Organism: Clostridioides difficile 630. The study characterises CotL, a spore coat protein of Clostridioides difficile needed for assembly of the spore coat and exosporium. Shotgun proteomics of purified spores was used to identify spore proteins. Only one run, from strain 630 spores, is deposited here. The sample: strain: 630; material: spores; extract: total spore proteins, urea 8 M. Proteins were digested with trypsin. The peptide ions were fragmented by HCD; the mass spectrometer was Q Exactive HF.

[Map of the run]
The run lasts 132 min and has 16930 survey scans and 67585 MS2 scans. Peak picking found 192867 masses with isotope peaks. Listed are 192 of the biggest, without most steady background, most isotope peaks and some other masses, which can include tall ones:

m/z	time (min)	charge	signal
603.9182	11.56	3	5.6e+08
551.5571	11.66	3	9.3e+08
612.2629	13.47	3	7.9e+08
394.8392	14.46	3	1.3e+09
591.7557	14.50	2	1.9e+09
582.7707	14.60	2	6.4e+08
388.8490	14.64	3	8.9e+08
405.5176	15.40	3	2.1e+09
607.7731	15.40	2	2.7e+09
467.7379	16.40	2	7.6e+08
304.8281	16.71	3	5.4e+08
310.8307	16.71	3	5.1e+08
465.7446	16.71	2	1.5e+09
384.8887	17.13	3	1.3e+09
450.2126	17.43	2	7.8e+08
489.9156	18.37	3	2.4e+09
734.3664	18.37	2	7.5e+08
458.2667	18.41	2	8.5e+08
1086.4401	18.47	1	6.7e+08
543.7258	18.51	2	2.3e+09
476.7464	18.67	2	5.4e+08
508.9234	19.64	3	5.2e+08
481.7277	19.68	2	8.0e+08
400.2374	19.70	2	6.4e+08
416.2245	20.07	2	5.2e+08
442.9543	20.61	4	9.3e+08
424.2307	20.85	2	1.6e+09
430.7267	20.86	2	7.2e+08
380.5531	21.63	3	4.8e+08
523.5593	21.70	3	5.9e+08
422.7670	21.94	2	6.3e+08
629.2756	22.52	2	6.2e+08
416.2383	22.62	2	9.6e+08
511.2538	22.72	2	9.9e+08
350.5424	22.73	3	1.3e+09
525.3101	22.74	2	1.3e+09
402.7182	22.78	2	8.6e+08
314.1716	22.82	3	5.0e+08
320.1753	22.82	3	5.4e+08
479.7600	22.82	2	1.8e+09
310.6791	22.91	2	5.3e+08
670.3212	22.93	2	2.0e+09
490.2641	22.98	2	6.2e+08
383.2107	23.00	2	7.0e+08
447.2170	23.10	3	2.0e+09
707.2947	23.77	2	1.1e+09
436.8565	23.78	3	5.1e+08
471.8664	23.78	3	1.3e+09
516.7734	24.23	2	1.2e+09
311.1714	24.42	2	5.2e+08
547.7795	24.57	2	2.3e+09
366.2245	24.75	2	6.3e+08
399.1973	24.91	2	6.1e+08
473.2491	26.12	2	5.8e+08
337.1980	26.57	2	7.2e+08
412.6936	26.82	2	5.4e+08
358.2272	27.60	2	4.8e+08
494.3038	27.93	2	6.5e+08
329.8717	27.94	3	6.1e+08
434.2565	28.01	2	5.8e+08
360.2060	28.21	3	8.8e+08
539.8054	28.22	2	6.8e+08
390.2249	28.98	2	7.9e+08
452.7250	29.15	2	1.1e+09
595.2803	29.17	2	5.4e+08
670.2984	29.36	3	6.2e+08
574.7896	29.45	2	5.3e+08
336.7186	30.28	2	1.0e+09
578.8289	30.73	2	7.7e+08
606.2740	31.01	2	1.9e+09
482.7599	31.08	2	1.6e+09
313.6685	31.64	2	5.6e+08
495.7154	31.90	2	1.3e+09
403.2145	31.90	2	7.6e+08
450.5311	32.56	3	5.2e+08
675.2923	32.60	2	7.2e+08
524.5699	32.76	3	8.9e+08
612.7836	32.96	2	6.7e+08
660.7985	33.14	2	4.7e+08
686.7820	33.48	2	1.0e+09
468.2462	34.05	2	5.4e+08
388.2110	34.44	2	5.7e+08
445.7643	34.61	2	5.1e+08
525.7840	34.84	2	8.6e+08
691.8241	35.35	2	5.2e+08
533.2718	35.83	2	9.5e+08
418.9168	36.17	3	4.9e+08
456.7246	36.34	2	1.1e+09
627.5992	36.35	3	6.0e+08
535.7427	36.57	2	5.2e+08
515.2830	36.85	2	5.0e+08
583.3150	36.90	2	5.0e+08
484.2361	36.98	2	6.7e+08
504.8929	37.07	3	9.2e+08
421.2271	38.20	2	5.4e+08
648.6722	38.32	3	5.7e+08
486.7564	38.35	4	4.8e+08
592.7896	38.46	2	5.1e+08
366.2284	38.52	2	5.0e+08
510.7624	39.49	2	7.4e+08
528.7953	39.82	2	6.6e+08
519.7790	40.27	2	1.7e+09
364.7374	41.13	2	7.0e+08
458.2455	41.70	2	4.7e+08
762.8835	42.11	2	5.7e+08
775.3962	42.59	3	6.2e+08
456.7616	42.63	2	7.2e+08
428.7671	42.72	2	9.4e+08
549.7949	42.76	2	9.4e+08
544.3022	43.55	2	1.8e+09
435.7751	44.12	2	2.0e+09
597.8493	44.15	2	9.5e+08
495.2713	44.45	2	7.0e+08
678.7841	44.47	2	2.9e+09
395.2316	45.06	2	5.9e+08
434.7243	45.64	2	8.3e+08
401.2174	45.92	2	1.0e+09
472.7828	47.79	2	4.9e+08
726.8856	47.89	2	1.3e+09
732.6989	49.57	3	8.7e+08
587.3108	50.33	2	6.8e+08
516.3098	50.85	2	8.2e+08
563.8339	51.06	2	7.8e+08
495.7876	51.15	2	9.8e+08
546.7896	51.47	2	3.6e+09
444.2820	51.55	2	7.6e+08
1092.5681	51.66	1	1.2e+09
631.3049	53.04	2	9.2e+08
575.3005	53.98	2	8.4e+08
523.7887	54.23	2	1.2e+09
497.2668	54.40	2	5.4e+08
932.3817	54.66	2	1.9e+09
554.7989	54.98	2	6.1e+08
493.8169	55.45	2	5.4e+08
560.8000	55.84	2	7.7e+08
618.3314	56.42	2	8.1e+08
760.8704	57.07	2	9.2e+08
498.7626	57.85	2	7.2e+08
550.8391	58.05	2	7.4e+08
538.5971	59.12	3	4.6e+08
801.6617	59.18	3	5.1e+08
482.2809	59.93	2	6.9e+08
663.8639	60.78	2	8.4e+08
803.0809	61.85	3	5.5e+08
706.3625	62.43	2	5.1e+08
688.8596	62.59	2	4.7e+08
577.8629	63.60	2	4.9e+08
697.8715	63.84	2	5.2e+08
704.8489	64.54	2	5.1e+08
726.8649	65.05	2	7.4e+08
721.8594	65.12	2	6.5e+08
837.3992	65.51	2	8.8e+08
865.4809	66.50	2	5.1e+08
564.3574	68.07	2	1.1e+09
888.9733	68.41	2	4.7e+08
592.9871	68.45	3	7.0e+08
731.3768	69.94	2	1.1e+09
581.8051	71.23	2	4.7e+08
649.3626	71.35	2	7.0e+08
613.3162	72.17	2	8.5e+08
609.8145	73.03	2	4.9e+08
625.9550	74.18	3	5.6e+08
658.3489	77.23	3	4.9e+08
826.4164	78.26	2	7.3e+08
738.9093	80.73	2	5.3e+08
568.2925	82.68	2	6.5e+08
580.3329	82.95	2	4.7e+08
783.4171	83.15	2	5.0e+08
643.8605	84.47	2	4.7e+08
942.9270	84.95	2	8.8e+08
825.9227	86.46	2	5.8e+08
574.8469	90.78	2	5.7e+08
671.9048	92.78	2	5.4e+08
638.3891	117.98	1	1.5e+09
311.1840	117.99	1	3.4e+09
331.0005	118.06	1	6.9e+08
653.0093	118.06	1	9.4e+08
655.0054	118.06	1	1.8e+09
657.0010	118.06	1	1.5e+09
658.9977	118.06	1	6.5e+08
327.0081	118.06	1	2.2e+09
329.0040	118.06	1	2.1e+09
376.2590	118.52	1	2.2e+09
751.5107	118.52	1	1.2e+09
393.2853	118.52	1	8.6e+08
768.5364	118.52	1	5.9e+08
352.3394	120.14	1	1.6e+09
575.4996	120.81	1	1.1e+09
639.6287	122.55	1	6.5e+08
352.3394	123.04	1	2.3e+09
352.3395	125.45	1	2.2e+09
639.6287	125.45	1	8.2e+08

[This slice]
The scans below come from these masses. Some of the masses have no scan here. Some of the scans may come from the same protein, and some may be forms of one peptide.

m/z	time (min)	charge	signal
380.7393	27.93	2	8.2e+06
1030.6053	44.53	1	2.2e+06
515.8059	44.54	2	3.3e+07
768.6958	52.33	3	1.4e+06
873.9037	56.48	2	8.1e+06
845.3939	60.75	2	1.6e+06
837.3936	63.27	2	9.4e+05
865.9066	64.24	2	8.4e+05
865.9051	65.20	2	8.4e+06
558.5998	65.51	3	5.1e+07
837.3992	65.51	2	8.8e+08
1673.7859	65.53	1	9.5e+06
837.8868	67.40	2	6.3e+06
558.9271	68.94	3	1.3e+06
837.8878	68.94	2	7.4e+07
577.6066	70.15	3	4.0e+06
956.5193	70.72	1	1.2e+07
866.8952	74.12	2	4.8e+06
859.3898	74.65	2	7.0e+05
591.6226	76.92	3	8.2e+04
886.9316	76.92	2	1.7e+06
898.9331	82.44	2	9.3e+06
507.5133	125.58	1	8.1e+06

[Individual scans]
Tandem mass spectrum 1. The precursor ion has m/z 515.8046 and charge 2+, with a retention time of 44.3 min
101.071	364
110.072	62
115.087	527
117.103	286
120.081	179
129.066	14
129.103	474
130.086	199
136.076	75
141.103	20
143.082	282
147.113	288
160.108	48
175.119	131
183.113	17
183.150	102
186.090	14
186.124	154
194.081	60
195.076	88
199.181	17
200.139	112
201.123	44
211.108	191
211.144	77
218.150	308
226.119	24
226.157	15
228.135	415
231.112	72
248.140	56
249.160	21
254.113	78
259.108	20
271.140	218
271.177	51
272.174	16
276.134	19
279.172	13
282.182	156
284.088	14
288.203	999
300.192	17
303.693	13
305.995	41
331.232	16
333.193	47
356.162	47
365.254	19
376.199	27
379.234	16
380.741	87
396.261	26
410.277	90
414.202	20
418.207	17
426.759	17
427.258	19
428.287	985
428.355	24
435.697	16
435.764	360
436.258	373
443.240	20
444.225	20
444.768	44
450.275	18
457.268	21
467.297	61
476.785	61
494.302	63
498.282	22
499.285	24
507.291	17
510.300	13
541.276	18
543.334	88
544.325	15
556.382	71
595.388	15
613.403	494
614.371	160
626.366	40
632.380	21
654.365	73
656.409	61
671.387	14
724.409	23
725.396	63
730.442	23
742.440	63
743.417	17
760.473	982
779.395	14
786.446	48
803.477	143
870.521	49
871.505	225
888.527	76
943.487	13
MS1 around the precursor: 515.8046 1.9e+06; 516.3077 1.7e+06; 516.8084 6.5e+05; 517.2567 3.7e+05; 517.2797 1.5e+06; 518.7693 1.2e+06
What each peak is:
- 147.113: y1 +K
- 218.150: y2 +A
- 331.232: y3 +I
- 428.287: y4 +P
- 556.382: y5 +K
- 613.403: y6 +G
- 760.473: y7 +F
- 380.741: y7²⁺
- 888.527: y8 +Q
- 444.768: y8²⁺
- 143.082: b1 +[+43.0058]-V
- 271.140: b2 +Q
- 418.207: b3 +F
- 129.103: y1-H2O
- 130.086: y1-NH3
- 200.139: y2-H2O
- 201.123: y2-NH3
- 410.277: y4-H2O
- 871.505: y8-NH3
- 436.258: y8-NH3²⁺
- 254.113: b2-NH3
- 115.087: a1
- 507.291: p-NH3²⁺
- 183.150: internal-PI-CO
- 186.124: internal-GK
- 211.144: internal-PI
- 226.157: internal-KP
- 248.140: internal-QF-CO
- 276.134: internal-QF
- 282.182: internal-PIA
- 333.193: internal-FGK
- 396.261: internal-GKPI
- 101.071: immonium Q
- 120.081: immonium F
Shortlist:
1. [+43.0058]-VQFGKPIAK	good, 90%
From: Acyl-CoA dehydrogenase, short-chain specific (acdB, Q188I5)

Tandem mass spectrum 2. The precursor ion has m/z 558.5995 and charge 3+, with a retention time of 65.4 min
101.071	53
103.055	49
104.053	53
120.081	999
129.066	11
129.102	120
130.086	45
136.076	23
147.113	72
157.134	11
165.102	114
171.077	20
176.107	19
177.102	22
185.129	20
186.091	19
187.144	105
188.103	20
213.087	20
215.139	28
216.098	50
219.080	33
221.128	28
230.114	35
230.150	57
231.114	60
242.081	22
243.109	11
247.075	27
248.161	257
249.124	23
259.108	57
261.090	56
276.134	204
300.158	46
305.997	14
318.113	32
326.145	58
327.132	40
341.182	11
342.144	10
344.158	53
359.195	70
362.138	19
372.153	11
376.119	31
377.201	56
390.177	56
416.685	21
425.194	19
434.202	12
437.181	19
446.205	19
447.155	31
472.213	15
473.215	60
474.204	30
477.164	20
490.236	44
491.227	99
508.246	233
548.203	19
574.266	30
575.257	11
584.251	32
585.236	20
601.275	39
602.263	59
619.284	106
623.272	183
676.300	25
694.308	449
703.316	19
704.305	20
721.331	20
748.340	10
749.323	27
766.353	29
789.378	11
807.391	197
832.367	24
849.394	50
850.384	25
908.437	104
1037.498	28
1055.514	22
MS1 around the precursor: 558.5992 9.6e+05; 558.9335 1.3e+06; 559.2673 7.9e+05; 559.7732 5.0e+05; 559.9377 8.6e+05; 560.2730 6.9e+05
What each peak is:
- 147.113: y1 +K
- 248.161: y2 +T
- 377.201: y3 +E
- 508.246: y4 +M
- 623.272: y5 +D
- 694.308: y6 +A
- 807.391: y7 +I
- 908.437: y8 +T
- 1055.514: y9 +F
- 276.134: b2 +FQ
- 390.177: b3 +N
- 491.227: b4 +T
- 619.284: b5 +Q
- 766.353: b6 +F
- 129.102: y1-H2O
- 130.086: y1-NH3
- 230.150: y2-H2O
- 359.195: y3-H2O
- 490.236: y4-H2O
- 676.300: y6-H2O
- 789.378: y7-H2O
- 446.205: y8-NH3²⁺
- 1037.498: y9-H2O
- 259.108: b2-NH3
- 473.215: b4-H2O
- 601.275: b5-H2O
- 602.263: b5-NH3
- 748.340: b6-H2O
- 749.323: b6-NH3
- 849.394: b7-H2O
- 157.134: internal-IA-CO
- 185.129: internal-IA
- 187.144: internal-TI-CO
- 188.103: internal-NT-CO
- 215.139: internal-TI
- 216.098: internal-NT
- 219.080: internal-DM-CO
- 221.128: internal-FT-CO
- 230.114: internal-TQ
- 231.114: internal-FT-H2O
- 243.109: internal-QN
- 247.075: internal-DM
- 249.124: internal-FT
- 261.090: internal-ME
- 300.158: internal-IAD
- 318.113: internal-ADM
- 326.145: internal-QNT-H2O
- 344.158: internal-QNT
- 362.138: internal-MET
- 376.119: internal-DME
- 447.155: internal-ADME
- 472.213: internal-QNTQ
- 477.164: internal-DMET
- 101.071: immonium Q
- 104.053: immonium M
- 120.081: immonium F
Shortlist:
1. FQNTQFTIADMETK	firm, 99%
From: Acyl-CoA dehydrogenase, short-chain specific (acdB, Q188I5)

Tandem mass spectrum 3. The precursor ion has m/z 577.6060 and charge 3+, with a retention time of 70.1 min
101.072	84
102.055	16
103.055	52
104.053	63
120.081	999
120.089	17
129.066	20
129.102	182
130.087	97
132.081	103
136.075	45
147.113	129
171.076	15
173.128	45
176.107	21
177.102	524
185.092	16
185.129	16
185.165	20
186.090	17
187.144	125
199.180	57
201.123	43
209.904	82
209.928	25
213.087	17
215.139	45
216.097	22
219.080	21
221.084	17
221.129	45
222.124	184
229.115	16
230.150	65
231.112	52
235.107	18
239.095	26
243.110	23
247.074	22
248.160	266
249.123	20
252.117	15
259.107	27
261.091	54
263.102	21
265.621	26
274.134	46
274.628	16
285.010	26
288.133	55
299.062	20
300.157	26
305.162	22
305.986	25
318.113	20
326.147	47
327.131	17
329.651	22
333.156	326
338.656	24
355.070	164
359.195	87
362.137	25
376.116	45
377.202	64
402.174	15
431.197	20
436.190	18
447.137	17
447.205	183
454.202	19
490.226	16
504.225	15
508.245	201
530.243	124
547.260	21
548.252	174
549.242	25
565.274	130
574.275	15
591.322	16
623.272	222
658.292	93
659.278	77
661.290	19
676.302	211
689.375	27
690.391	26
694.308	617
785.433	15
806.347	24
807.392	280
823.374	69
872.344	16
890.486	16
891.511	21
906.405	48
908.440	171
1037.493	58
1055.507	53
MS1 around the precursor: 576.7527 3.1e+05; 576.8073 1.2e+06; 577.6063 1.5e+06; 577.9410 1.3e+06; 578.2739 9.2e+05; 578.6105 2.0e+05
Relative to scan 2, this peptide measures about 57.02 Da heavier. The peaks in common include that scan's y2, y3, y4, y5, y6, y7, y8 and y9. Shifted by that mass: that scan's b2 to 333.156, b3 to 447.205, b4 to 548.252, b5 to 676.302, b6 to 823.374.
What each peak is:
- 147.113: y1 +K
- 248.160: y2 +T
- 377.202: y3 +E
- 508.245: y4 +M
- 623.272: y5 +D
- 694.308: y6 +A
- 807.392: y7 +I
- 908.440: y8 +T
- 1055.507: y9 +F
- 333.156: b2 +[+57.0215]-FQ
- 447.205: b3 +N
- 548.252: b4 +T
- 676.302: b5 +Q
- 823.374: b6 +F
- 1037.493: b8 +TI
- 129.102: y1-H2O
- 130.087: y1-NH3
- 230.150: y2-H2O
- 359.195: y3-H2O
- 338.656: y6-H2O²⁺
- 530.243: b4-H2O
- 658.292: b5-H2O
- 659.278: b5-NH3
- 806.347: b6-NH3
- 906.405: b7-H2O
- 177.102: a1
- 305.162: a2
- 185.129: internal-IA
- 187.144: internal-TI-CO
- 215.139: internal-TI
- 216.097: internal-NT
- 219.080: internal-DM-CO
- 221.129: internal-FT-CO
- 231.112: internal-FT-H2O
- 243.110: internal-QN
- 247.074: internal-DM
- 249.123: internal-FT
- 261.091: internal-ME
- 300.157: internal-IAD
- 318.113: internal-ADM
- 362.137: internal-MET
- 376.116: internal-DME
- 431.197: internal-IADM
- 101.072: immonium Q
- 102.055: immonium E
- 104.053: immonium M
- 120.081: immonium F
Shortlist:
1. [+57.0215]-FQNTQFTIADMETK	fair, 70%
2. anything else	speculative, 30%
From: Acyl-CoA dehydrogenase, short-chain specific (acdB, Q188I5), if the peptide is right

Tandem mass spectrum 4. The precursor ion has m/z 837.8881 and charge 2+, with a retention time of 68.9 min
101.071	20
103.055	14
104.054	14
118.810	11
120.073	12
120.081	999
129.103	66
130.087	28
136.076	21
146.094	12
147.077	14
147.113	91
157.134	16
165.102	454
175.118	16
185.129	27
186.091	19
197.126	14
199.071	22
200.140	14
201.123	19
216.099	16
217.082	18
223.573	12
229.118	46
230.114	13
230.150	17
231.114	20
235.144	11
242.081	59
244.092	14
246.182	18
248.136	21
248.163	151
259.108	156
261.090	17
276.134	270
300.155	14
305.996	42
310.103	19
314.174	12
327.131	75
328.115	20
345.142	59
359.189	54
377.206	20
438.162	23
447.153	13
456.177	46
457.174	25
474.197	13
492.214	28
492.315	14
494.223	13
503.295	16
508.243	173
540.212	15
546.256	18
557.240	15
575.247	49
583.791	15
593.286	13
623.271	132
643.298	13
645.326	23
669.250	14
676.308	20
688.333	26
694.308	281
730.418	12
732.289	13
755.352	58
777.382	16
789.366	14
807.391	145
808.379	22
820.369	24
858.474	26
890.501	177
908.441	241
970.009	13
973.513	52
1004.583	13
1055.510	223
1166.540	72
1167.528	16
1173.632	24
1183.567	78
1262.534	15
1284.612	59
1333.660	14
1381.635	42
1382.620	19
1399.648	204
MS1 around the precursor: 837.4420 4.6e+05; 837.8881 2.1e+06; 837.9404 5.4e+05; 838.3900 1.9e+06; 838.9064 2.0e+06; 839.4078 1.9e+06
Relative to scan 2, this peptide measures about 0.98 Da heavier. Recurring here: scan 2's y2, y3, y4, y5, y6, y7, y8 and y9. Moved by the same mass: scan 2's b4 to 492.214.
What each peak is:
- 147.113: y1 +K
- 248.163: y2 +T
- 377.206: y3 +E
- 508.243: y4 +M
- 623.271: y5 +D
- 694.308: y6 +A
- 807.391: y7 +I
- 908.441: y8 +T
- 1055.510: y9 +F
- 1183.567: y10 +Q
- 1284.612: y11 +T
- 1399.648: y12 +N[+0.9840]
- 276.134: b2 +FQ
- 492.214: b4 +N[+0.9840]T
- 1167.528: b10
- 129.103: y1-H2O
- 130.087: y1-NH3
- 230.150: y2-H2O
- 359.189: y3-H2O
- 1166.540: y10-NH3
- 1381.635: y12-H2O
- 1382.620: y12-NH3
- 755.352: y13-H2O²⁺
- 259.108: b2-NH3
- 474.197: b4-H2O
- 248.136: a2
- 157.134: internal-IA-CO
- 185.129: internal-IA
- 199.071: internal-N[+0.9840]T-H2O
- 216.099: internal-QN[+0.9840]-CO
- 217.082: internal-N[+0.9840]T
- 230.114: internal-TQ
- 244.092: internal-QN[+0.9840]
- 261.090: internal-ME
- 300.155: internal-IAD
- 327.131: internal-QN[+0.9840]T-H2O
- 345.142: internal-QN[+0.9840]T
- 447.153: internal-ADME
- 101.071: immonium Q
- 104.054: immonium M
- 120.081: immonium F
Shortlist:
1. FQN[+0.9840]TQFTIADMETK	firm, 99%
From: Acyl-CoA dehydrogenase, short-chain specific (acdB, Q188I5)

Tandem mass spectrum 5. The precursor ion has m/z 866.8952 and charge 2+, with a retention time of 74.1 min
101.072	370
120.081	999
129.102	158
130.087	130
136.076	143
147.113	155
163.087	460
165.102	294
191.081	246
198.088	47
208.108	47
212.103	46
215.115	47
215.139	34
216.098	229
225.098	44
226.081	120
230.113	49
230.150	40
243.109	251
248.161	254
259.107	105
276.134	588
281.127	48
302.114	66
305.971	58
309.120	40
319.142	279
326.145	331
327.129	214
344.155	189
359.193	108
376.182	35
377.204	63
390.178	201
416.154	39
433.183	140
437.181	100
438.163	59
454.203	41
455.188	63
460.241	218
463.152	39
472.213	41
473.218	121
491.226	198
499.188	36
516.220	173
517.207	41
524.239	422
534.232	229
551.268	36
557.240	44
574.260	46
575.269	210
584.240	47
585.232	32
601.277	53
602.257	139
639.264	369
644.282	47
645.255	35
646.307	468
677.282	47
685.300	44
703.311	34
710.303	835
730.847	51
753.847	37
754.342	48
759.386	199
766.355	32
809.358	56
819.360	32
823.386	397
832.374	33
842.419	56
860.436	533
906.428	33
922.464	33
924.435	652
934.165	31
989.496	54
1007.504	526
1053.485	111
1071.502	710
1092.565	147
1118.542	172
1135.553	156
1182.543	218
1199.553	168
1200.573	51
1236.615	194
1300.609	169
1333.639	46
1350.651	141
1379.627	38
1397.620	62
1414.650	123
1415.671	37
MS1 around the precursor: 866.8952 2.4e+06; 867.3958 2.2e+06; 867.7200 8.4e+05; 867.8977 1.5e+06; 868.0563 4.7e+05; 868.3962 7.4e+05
Relative to scan 2, this peptide measures about 59.00 Da heavier. Recurring here: that scan's y1, y2 and y3.
What each peak is:
- 147.113: y1 +K
- 248.161: y2 +T
- 377.204: y3 +E
- 524.239: y4 +M[+15.9949]
- 639.264: y5 +D
- 710.303: y6 +A
- 823.386: y7 +I
- 924.435: y8 +T
- 1071.502: y9 +F
- 1199.553: y10 +Q
- 1300.609: y11 +T
- 1414.650: y12 +N
- 191.081: b1 +[+43.0058]-F
- 319.142: b2 +Q
- 433.183: b3 +N
- 534.232: b4 +T
- 809.358: b6 +QF
- 129.102: y1-H2O
- 130.087: y1-NH3
- 230.150: y2-H2O
- 359.193: y3-H2O
- 460.241: y4-CH4SO
- 575.269: y5-CH4SO
- 646.307: y6-CH4SO
- 759.386: y7-CH4SO
- 860.436: y8-CH4SO
- 906.428: y8-H2O
- 454.203: y8-NH3²⁺
- 1007.504: y9-CH4SO
- 1053.485: y9-H2O
- 1182.543: y10-NH3
- 1236.615: y11-CH4SO
- 1350.651: y12-CH4SO
- 1397.620: y12-NH3
- 302.114: b2-NH3
- 416.154: b3-NH3
- 516.220: b4-H2O
- 517.207: b4-NH3
- 644.282: b5-H2O
- 163.087: a1
- 198.088: internal-NT-H2O
- 212.103: internal-TQ-H2O
- 215.115: internal-QN-CO
- 215.139: internal-TI
- 216.098: internal-NT
- 230.113: internal-TQ
- 243.109: internal-QN
- 276.134: internal-QF
- 326.145: internal-QNT-H2O
- 344.155: internal-QNT
- 463.152: internal-ADM[+15.9949]E
- 472.213: internal-QNTQ
- 491.226: internal-NTQF
- 101.072: immonium Q
- 120.081: immonium F
Shortlist:
1. [+43.0058]-FQNTQFTIADM[+15.9949]ETK	good, 85%
2. anything else	speculative, 15%
From: Acyl-CoA dehydrogenase, short-chain specific (acdB, Q188I5)

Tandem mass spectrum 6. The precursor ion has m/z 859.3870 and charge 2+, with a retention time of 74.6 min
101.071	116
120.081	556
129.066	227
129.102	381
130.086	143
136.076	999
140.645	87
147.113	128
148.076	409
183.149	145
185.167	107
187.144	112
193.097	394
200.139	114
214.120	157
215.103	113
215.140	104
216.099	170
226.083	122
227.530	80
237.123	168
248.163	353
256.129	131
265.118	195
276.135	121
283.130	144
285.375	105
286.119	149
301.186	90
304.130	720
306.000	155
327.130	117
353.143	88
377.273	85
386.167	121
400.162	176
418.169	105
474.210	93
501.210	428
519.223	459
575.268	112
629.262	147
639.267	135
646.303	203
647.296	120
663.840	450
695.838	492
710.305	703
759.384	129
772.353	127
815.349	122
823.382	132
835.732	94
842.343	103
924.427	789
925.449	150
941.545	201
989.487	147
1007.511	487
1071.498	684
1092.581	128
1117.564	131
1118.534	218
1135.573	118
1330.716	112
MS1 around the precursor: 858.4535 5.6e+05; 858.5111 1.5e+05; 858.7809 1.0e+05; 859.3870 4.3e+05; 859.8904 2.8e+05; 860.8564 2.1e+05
Against scan 5, the neutral mass is about 15.02 Da lighter. Recurring here: scan 5's y1, y2, y5, y6, y7, y8 and y9. Shifted by that mass: scan 5's b2 to 304.130, b3 to 418.169, b4 to 519.223.
What each peak is:
- 147.113: y1 +K
- 248.163: y2 +T
- 639.267: y5 +DM[+15.9949]E
- 710.305: y6 +A
- 823.382: y7 +I
- 924.427: y8 +T
- 1071.498: y9 +F
- 304.130: b2 +[+27.9949]-FQ
- 418.169: b3 +N
- 519.223: b4 +T
- 129.102: y1-H2O
- 130.086: y1-NH3
- 575.268: y5-CH4SO
- 646.303: y6-CH4SO
- 759.384: y7-CH4SO
- 1007.511: y9-CH4SO
- 286.119: b2-H2O
- 400.162: b3-H2O
- 501.210: b4-H2O
- 629.262: b5-H2O
- 148.076: a1
- 276.135: a2
- 187.144: internal-TI-CO
- 215.140: internal-TI
- 216.099: internal-NT
- 101.071: immonium Q
- 120.081: immonium F
Shortlist:
1. [+27.9949]-FQNTQFTIADM[+15.9949]ETK	good, 90%
From: Acyl-CoA dehydrogenase, short-chain specific (acdB, Q188I5)

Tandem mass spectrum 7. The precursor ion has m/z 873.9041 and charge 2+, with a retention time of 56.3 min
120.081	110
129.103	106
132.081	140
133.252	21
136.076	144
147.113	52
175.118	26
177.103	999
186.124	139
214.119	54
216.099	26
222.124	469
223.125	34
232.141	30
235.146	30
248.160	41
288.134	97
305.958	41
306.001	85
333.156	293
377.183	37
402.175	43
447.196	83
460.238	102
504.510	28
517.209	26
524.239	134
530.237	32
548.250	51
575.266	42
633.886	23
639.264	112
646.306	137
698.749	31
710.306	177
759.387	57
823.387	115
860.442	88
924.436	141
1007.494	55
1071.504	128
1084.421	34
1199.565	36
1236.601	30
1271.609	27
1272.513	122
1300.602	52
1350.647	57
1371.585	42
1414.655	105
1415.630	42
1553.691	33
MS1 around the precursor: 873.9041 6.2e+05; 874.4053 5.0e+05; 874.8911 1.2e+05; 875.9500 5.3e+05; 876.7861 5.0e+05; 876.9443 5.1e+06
Relative to scan 5, the neutral mass is about 14.02 Da heavier. Shared peaks include that scan's y2, y4, y5, y6, y9, y10, y11 and y12. Shifted by that mass: scan 5's b2 to 333.156, b3 to 447.196, b4 to 548.250, b6 to 823.387.
What each peak is:
- 147.113: y1 +K
- 248.160: y2 +T
- 524.239: y4 +M[+15.9949]E
- 639.264: y5 +D
- 710.306: y6 +A
- 1071.504: y9 +FTI
- 1199.565: y10 +Q
- 1300.602: y11 +T
- 1414.655: y12 +N
- 333.156: b2 +[+57.0215]-FQ
- 447.196: b3 +N
- 548.250: b4 +T
- 823.387: b6 +QF
- 924.436: b7 +T
- 129.103: y1-H2O
- 460.238: y4-CH4SO
- 575.266: y5-CH4SO
- 646.306: y6-CH4SO
- 759.387: y7-CH4SO
- 860.442: y8-CH4SO
- 1350.647: y12-CH4SO
- 530.237: b4-H2O
- 177.103: a1
- 216.099: internal-NT
- 377.183: internal-TQF
- 120.081: immonium F
Shortlist:
1. [+57.0215]-FQNTQFTIADM[+15.9949]ETK	fair, 70%
2. anything else	speculative, 30%
From: Acyl-CoA dehydrogenase, short-chain specific (acdB, Q188I5), if the peptide is right

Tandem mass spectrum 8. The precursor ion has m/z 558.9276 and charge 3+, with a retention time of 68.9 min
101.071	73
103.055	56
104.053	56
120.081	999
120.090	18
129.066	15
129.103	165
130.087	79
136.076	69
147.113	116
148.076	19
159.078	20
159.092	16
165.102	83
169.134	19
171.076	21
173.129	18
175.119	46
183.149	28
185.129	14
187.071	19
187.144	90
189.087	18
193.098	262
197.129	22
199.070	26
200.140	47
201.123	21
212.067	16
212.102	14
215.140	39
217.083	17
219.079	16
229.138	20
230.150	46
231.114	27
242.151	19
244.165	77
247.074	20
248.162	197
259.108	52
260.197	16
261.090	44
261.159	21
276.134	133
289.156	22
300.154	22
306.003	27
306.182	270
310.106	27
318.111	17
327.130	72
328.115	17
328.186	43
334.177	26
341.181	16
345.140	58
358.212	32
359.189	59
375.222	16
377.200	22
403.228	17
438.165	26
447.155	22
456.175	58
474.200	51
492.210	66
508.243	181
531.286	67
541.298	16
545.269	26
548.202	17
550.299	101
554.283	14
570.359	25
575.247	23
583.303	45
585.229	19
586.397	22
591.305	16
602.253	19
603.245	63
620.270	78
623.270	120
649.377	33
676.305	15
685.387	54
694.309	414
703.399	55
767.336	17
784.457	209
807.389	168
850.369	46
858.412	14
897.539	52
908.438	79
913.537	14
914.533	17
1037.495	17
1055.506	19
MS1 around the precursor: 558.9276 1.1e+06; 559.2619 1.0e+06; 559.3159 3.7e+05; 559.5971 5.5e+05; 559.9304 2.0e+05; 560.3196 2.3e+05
The same neutral mass as scan 4, in a different charge state and at about the same time. The peaks in common include scan 4's y2, y3, y4, y5, y6, y7, y8 and y9.
What each peak is:
- 147.113: y1 +K
- 248.162: y2 +T
- 377.200: y3 +E
- 508.243: y4 +M
- 623.270: y5 +D
- 694.309: y6 +A
- 807.389: y7 +I
- 908.438: y8 +T
- 1055.506: y9 +F
- 276.134: b2 +FQ
- 492.210: b4 +N[+0.9840]T
- 620.270: b5 +Q
- 767.336: b6 +F
- 129.103: y1-H2O
- 130.087: y1-NH3
- 230.150: y2-H2O
- 359.189: y3-H2O
- 1037.495: y9-H2O
- 259.108: b2-NH3
- 474.200: b4-H2O
- 602.253: b5-H2O
- 603.245: b5-NH3
- 850.369: b7-H2O
- 159.078: internal-AD-CO
- 185.129: internal-IA
- 187.071: internal-AD
- 187.144: internal-TI-CO
- 189.087: internal-N[+0.9840]T-CO
- 197.129: internal-TI-H2O
- 199.070: internal-N[+0.9840]T-H2O
- 215.140: internal-TI
- 217.083: internal-N[+0.9840]T
- 219.079: internal-DM-CO
- 247.074: internal-DM
- 261.090: internal-ME
- 300.154: internal-IAD
- 318.111: internal-ADM
- 327.130: internal-QN[+0.9840]T-H2O
- 345.140: internal-QN[+0.9840]T
- 447.155: internal-ADME
- 101.071: immonium Q
- 104.053: immonium M
- 120.081: immonium F
Shortlist:
1. FQN[+0.9840]TQFTIADMETK	good, 95%
From: Acyl-CoA dehydrogenase, short-chain specific (acdB, Q188I5)

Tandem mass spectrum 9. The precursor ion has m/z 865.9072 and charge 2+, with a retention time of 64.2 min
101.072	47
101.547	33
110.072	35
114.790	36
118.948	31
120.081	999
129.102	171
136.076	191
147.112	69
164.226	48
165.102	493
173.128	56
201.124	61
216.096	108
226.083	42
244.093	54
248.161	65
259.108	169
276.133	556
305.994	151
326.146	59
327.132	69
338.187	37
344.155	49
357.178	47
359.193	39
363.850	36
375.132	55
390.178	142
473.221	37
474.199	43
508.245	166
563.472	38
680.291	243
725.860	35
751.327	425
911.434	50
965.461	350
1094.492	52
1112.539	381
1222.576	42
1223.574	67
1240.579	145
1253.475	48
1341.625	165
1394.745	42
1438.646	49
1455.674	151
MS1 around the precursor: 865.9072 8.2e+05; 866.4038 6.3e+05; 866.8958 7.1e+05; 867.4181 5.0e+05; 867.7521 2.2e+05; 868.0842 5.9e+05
Relative to scan 2, this peptide measures about 57.02 Da heavier. Shared peaks include that scan's b2, b3, y1, y2 and y4. Moved by the same mass: scan 2's y5 to 680.291, y6 to 751.327, y8 to 965.461, y9 to 1112.539.
What each peak is:
- 147.112: y1 +K
- 248.161: y2 +T
- 508.245: y4 +ME
- 680.291: y5 +D[+57.0215]
- 751.327: y6 +A
- 965.461: y8 +TI
- 1112.539: y9 +F
- 1240.579: y10 +Q
- 1341.625: y11 +T
- 1455.674: y12 +N
- 276.133: b2 +FQ
- 390.178: b3 +N
- 1223.574: b10
- 129.102: y1-H2O
- 359.193: y3-H2O
- 1222.576: y10-H2O
- 1438.646: y12-NH3
- 259.108: b2-NH3
- 473.221: b4-H2O
- 474.199: b4-NH3
- 216.096: internal-NT
- 244.093: internal-AD[+57.0215]
- 326.146: internal-QNT-H2O
- 344.155: internal-QNT
- 357.178: internal-IAD[+57.0215]
- 375.132: internal-AD[+57.0215]M
- 101.072: immonium Q
- 120.081: immonium F
Shortlist:
1. FQNTQFTIAD[+57.0215]METK	good, 85%
2. anything else	speculative, 15%
From: Acyl-CoA dehydrogenase, short-chain specific (acdB, Q188I5)

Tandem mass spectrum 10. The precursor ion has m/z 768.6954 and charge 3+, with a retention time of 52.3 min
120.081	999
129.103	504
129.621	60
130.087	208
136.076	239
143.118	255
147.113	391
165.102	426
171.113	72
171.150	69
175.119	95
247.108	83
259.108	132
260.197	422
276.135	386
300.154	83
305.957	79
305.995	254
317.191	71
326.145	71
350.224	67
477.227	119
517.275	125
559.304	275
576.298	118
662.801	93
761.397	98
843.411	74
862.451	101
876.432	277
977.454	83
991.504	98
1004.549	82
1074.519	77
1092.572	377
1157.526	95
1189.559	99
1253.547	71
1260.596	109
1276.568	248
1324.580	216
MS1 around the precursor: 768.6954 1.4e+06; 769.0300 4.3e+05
Compared with scan 9, this peptide measures about 573.26 Da heavier. Recurring here: scan 9's b2. Shifted by that mass: that scan's y5 to 1253.547 (y10 here), y6 to 1324.580 (y11 here).
What each peak is:
- 175.119: y1 +R
- 317.191: y3 +AA
- 477.227: y4 +C[+57.0215]
- 576.298: y5 +V
- 761.397: y6 +K[+57.0215]
- 862.451: y7 +T
- 991.504: y8 +E
- 1253.547: y10 +DM[+15.9949]
- 1324.580: y11 +A
- 662.801: y11²⁺
- 843.411: y14²⁺ +FTI
- 276.135: b2 +FQ
- 1189.559: y10-CH4SO
- 1260.596: y11-CH4SO
- 259.108: b2-NH3
- 300.154: internal-IAD
- 120.081: immonium F
Shortlist:
1. FQNTQFTIADM[+15.9949]ETK[+57.0215]VC[+57.0215]AAR	good, 90%
From: Acyl-CoA dehydrogenase, short-chain specific (acdB, Q188I5)

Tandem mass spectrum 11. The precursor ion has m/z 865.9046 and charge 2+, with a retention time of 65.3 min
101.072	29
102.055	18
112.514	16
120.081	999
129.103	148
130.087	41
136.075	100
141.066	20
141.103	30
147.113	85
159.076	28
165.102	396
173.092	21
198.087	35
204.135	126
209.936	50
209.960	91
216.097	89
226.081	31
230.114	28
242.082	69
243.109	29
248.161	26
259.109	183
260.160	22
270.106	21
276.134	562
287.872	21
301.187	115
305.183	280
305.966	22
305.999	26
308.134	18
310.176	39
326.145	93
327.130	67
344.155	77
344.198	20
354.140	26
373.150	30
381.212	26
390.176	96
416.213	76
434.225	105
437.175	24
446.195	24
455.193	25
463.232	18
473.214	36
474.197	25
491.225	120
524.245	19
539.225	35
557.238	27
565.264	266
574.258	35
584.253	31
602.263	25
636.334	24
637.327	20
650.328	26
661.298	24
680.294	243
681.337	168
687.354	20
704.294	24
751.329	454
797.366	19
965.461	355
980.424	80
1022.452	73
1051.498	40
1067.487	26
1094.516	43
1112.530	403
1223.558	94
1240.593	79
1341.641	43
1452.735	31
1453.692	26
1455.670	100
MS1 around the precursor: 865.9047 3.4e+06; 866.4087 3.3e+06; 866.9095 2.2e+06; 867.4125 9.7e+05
The same precursor as scan 9. A modification may sit on another residue here, which would move the fragments between the two sites. Recurring here: scan 9's y2, y5, y6, y8, y9, y10, y11 and y12.
What each peak is:
- 147.113: y1 +K
- 248.161: y2 +T
- 434.225: y3 +E[+57.0215]
- 565.264: y4 +M
- 680.294: y5 +D
- 751.329: y6 +A
- 965.461: y8 +TI
- 1112.530: y9 +F
- 1240.593: y10 +Q
- 1341.641: y11 +T
- 1455.670: y12 +N
- 276.134: b2 +FQ
- 390.176: b3 +N
- 491.225: b4 +T
- 129.103: y1-H2O
- 130.087: y1-NH3
- 416.213: y3-H2O
- 1094.516: y9-H2O
- 1223.558: y10-NH3
- 259.109: b2-NH3
- 373.150: b3-NH3
- 473.214: b4-H2O
- 474.197: b4-NH3
- 602.263: b5-NH3
- 463.232: a4
- 198.087: internal-NT-H2O
- 216.097: internal-NT
- 230.114: internal-TQ
- 243.109: internal-QN
- 326.145: internal-QNT-H2O
- 344.155: internal-QNT
- 101.072: immonium Q
- 120.081: immonium F
Shortlist:
1. FQNTQFTIADME[+57.0215]TK	fair, 65%
2. anything else	speculative, 35%
From: Acyl-CoA dehydrogenase, short-chain specific (acdB, Q188I5), if the peptide is right

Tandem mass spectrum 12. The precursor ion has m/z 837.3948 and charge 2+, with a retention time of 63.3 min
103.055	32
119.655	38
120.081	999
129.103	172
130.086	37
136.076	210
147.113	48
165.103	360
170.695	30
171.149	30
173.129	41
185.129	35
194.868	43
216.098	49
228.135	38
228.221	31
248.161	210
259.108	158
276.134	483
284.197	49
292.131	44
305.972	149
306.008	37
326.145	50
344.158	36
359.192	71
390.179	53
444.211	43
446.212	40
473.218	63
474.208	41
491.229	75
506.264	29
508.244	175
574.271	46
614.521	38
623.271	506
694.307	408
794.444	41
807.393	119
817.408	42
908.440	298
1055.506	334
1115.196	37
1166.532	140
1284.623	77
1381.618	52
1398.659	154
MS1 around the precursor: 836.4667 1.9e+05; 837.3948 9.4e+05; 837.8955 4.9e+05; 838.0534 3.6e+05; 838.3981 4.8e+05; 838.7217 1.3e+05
The same neutral mass as scan 2, at another charge, but 2 min earlier. Shared peaks include scan 2's y1, y2, y4, y5, y6, y7, y8 and y9.
What each peak is:
- 147.113: y1 +K
- 248.161: y2 +T
- 508.244: y4 +ME
- 623.271: y5 +D
- 694.307: y6 +A
- 807.393: y7 +I
- 908.440: y8 +T
- 1055.506: y9 +F
- 1284.623: y11 +TQ
- 1398.659: y12 +N
- 276.134: b2 +FQ
- 390.179: b3 +N
- 491.229: b4 +T
- 129.103: y1-H2O
- 130.086: y1-NH3
- 359.192: y3-H2O
- 446.212: y8-NH3²⁺
- 1381.618: y12-NH3
- 259.108: b2-NH3
- 473.218: b4-H2O
- 185.129: internal-IA
- 216.098: internal-NT
- 326.145: internal-QNT-H2O
- 344.158: internal-QNT
- 120.081: immonium F
Shortlist:
1. FQNTQFTIADMETK	firm, 99%
From: Acyl-CoA dehydrogenase, short-chain specific (acdB, Q188I5)

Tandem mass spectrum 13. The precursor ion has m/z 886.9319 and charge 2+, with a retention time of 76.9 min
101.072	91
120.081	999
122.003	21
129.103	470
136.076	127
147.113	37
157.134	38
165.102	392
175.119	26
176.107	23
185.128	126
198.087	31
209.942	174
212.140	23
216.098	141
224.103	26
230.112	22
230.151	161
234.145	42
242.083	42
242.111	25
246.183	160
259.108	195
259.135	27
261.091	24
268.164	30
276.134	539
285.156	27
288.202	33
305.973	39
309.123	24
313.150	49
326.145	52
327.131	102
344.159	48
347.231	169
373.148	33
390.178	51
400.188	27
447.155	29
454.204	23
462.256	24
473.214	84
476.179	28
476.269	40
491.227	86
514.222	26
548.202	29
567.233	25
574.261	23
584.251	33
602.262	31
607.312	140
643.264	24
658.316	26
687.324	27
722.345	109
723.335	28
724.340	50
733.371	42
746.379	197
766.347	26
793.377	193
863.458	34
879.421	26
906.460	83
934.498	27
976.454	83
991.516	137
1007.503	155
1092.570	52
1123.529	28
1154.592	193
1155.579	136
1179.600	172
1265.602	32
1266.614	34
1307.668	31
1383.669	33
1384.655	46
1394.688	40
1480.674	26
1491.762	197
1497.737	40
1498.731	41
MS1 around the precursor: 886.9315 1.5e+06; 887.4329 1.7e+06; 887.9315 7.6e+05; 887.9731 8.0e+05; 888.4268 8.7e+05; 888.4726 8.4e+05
Relative to scan 9, this peptide measures about 42.05 Da heavier. Shared peaks include scan 9's b2 and b3. Shifted by that mass: that scan's y5 to 722.345 (y6 here), y6 to 793.377 (y7 here), y8 to 1007.503 (y9 here), y9 to 1154.592 (y10 here), y11 to 1383.669 (y12 here).
What each peak is:
- 246.183: y2 +KV
- 347.231: y3 +T
- 476.269: y4 +E
- 607.312: y5 +M
- 722.345: y6 +D
- 793.377: y7 +A
- 906.460: y8 +I
- 1007.503: y9 +T
- 1154.592: y10 +F
- 1383.669: y12 +TQ
- 1497.737: y13 +N
- 276.134: b2 +FQ
- 390.178: b3 +N
- 491.227: b4 +T
- 766.347: b6 +QF
- 1265.602: y11-NH3
- 1480.674: y13-NH3
- 259.108: b2-NH3
- 373.148: b3-NH3
- 473.214: b4-H2O
- 602.262: b5-NH3
- 157.134: internal-IA-CO
- 185.128: internal-IA
- 198.087: internal-NT-H2O
- 212.140: internal-TK-H2O
- 216.098: internal-NT
- 230.112: internal-TQ
- 230.151: internal-TK
- 261.091: internal-ME
- 326.145: internal-QNT-H2O
- 344.159: internal-QNT
- 447.155: internal-ADME
- 101.072: immonium Q
- 120.081: immonium F
- 1266.614: y11-NH3 iso1
- 1498.731: y13 iso1
Shortlist:
1. FQNTQFTIADMETKV	firm, 99%
From: Acyl-CoA dehydrogenase, short-chain specific (acdB, Q188I5)

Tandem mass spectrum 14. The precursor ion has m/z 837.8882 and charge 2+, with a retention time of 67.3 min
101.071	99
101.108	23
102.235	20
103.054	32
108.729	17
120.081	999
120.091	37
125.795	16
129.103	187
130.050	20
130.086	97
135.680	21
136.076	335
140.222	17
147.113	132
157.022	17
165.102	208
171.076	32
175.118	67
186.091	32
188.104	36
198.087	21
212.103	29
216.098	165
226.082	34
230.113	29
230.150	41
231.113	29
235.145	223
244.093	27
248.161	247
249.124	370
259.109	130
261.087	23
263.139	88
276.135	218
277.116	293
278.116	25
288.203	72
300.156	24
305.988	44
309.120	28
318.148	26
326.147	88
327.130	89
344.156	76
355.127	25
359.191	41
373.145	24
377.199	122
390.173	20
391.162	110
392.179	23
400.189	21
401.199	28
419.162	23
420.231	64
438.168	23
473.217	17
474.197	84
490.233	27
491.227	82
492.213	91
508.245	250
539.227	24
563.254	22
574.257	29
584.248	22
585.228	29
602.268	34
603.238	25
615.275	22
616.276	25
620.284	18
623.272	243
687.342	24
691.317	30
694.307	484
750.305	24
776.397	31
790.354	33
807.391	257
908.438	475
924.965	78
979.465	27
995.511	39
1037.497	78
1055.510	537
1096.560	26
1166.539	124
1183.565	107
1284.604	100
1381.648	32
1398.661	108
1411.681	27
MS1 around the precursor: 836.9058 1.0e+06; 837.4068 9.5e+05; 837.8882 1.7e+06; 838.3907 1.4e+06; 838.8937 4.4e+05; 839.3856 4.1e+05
What each peak is:
- 147.113: y1 +K
- 248.161: y2 +T
- 377.199: y3 +E
- 508.245: y4 +M
- 623.272: y5 +D
- 694.307: y6 +A
- 807.391: y7 +I
- 908.438: y8 +T
- 1055.510: y9 +F
- 1183.565: y10 +Q
- 1284.604: y11 +T
- 276.135: b2 +FQ
- 391.162: b3 +N[+0.9840]
- 492.213: b4 +T
- 129.103: y1-H2O
- 130.086: y1-NH3
- 230.150: y2-H2O
- 359.191: y3-H2O
- 490.233: y4-H2O
- 790.354: y7-NH3
- 1037.497: y9-H2O
- 1166.539: y10-NH3
- 1381.648: y12-H2O
- 691.317: y12-H2O²⁺
- 259.109: b2-NH3
- 373.145: b3-H2O
- 474.197: b4-H2O
- 602.268: b5-H2O
- 603.238: b5-NH3
- 750.305: b6-NH3
- 212.103: internal-TQ-H2O
- 216.098: internal-QN[+0.9840]-CO
- 230.113: internal-TQ
- 231.113: internal-FT-H2O
- 244.093: internal-QN[+0.9840]
- 249.124: internal-FT
- 300.156: internal-IAD
- 101.071: immonium Q
- 101.108: immonium K
- 120.081: immonium F
Shortlist:
1. FQN[+0.9840]TQFTIADMETK	tentative, 50%
2. FQ[+0.9840]NTQFTIADMETK	tentative, 50%
From: Acyl-CoA dehydrogenase, short-chain specific (acdB, Q188I5)

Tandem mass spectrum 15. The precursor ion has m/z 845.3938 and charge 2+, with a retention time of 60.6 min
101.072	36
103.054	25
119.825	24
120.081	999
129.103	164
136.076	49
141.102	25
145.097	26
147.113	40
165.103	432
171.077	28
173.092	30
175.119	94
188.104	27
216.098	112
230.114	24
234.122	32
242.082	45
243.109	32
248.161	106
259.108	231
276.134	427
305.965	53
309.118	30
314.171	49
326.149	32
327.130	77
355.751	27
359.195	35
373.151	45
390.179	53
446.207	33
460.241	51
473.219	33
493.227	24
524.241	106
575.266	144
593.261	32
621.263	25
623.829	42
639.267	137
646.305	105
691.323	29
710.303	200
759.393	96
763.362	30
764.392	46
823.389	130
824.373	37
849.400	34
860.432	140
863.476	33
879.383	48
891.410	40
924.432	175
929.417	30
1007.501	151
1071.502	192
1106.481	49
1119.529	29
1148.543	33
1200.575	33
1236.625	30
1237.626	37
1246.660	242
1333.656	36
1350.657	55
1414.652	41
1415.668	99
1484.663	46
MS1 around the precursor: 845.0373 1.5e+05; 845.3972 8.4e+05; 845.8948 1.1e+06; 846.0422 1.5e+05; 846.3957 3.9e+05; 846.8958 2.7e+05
Compared with scan 2, this peptide measures about 16.00 Da heavier. Shared peaks include scan 2's b2, b3, y1 and y2. Moved by the same mass: scan 2's y4 to 524.241, y5 to 639.267, y6 to 710.303, y7 to 823.389, y8 to 924.432.
What each peak is:
- 147.113: y1 +K
- 248.161: y2 +T
- 524.241: y4 +M[+15.9949]E
- 639.267: y5 +D
- 710.303: y6 +A
- 823.389: y7 +I
- 924.432: y8 +T
- 1071.502: y9 +F
- 1414.652: y12 +NTQ
- 276.134: b2 +FQ
- 390.179: b3 +N
- 129.103: y1-H2O
- 359.195: y3-H2O
- 460.241: y4-CH4SO
- 575.266: y5-CH4SO
- 621.263: y5-H2O
- 646.305: y6-CH4SO
- 759.393: y7-CH4SO
- 860.432: y8-CH4SO
- 1007.501: y9-CH4SO
- 1350.657: y12-CH4SO
- 259.108: b2-NH3
- 373.151: b3-NH3
- 473.219: b4-H2O
- 849.400: b7-H2O
- 1148.543: b10-H2O
- 188.104: internal-NT-CO
- 216.098: internal-NT
- 230.114: internal-TQ
- 243.109: internal-QN
- 101.072: immonium Q
- 120.081: immonium F
Shortlist:
1. FQNTQFTIADM[+15.9949]ETK	firm, 99%
From: Acyl-CoA dehydrogenase, short-chain specific (acdB, Q188I5)

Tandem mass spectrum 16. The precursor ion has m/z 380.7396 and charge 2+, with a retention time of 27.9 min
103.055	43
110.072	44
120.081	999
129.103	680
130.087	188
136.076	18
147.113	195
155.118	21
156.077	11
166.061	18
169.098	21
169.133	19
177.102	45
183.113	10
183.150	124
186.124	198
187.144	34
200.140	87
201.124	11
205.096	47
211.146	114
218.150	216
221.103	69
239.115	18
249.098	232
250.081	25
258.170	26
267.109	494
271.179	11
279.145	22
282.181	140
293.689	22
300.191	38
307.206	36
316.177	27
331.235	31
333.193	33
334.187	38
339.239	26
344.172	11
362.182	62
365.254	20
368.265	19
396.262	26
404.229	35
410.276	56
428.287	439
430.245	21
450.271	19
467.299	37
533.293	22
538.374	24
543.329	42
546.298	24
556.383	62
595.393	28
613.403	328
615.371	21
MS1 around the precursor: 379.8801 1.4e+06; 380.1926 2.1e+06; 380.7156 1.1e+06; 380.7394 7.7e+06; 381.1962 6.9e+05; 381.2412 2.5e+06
Against scan 1, the neutral mass is about 270.13 Da lighter. Recurring here: scan 1's y1, y2, y3, y4, y5 and y6.
What each peak is:
- 147.113: y1 +K
- 218.150: y2 +A
- 331.235: y3 +I
- 428.287: y4 +P
- 556.383: y5 +K
- 613.403: y6 +G
- 307.206: y6²⁺
- 205.096: b2 +FG
- 333.193: b3 +K
- 430.245: b4 +P
- 543.329: b5 +I
- 129.103: y1-H2O
- 130.087: y1-NH3
- 200.140: y2-H2O
- 201.124: y2-NH3
- 410.276: y4-H2O
- 177.102: a2
- 183.150: internal-PI-CO
- 186.124: internal-GK
- 211.146: internal-PI
- 282.181: internal-PIA
- 339.239: internal-KPI
- 396.262: internal-GKPI
- 120.081: immonium F
Shortlist:
1. FGKPIAK	firm, 99%
From: Acyl-CoA dehydrogenase, short-chain specific (acdB, Q188I5)

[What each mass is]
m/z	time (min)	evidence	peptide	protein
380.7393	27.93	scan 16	FGKPIAK	acdB
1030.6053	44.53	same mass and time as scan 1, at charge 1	[+43.0058]-VQFGKPIAK	acdB
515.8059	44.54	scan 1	[+43.0058]-VQFGKPIAK	acdB
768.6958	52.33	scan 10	FQNTQFTIADM[+15.9949]ETK[+57.0215]VC[+57.0215]AAR	acdB
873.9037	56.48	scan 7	[+57.0215]-FQNTQFTIADM[+15.9949]ETK (uncertain)	acdB, if the peptide is right
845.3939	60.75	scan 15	FQNTQFTIADM[+15.9949]ETK	acdB
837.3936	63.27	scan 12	FQNTQFTIADMETK	acdB
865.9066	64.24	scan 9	FQNTQFTIAD[+57.0215]METK	acdB
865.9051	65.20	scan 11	FQNTQFTIADME[+57.0215]TK (uncertain)	acdB, if the peptide is right
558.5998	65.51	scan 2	FQNTQFTIADMETK	acdB
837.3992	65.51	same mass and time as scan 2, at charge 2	FQNTQFTIADMETK	acdB
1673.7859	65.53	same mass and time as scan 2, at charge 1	FQNTQFTIADMETK	acdB
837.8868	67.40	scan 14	FQN[+0.9840]TQFTIADMETK (site uncertain)	acdB
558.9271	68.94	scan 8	FQN[+0.9840]TQFTIADMETK	acdB
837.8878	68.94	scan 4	FQN[+0.9840]TQFTIADMETK	acdB
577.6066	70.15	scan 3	[+57.0215]-FQNTQFTIADMETK (uncertain)	acdB, if the peptide is right
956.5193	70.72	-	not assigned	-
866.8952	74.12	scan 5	[+43.0058]-FQNTQFTIADM[+15.9949]ETK	acdB
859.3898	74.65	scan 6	[+27.9949]-FQNTQFTIADM[+15.9949]ETK	acdB
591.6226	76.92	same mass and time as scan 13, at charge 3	FQNTQFTIADMETKV	acdB
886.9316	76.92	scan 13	FQNTQFTIADMETKV	acdB
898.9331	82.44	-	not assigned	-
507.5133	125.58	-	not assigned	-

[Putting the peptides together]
- Scans 1, 2, 4, 5, 6, 8, 9, 10, 12, 13, 14, 15 and 16: 5 peptides of Acyl-CoA dehydrogenase, short-chain specific (acdB, Q188I5). These scans cover residues 267-294 of its 377 residues. Scans 3, 7 and 11 may belong here too.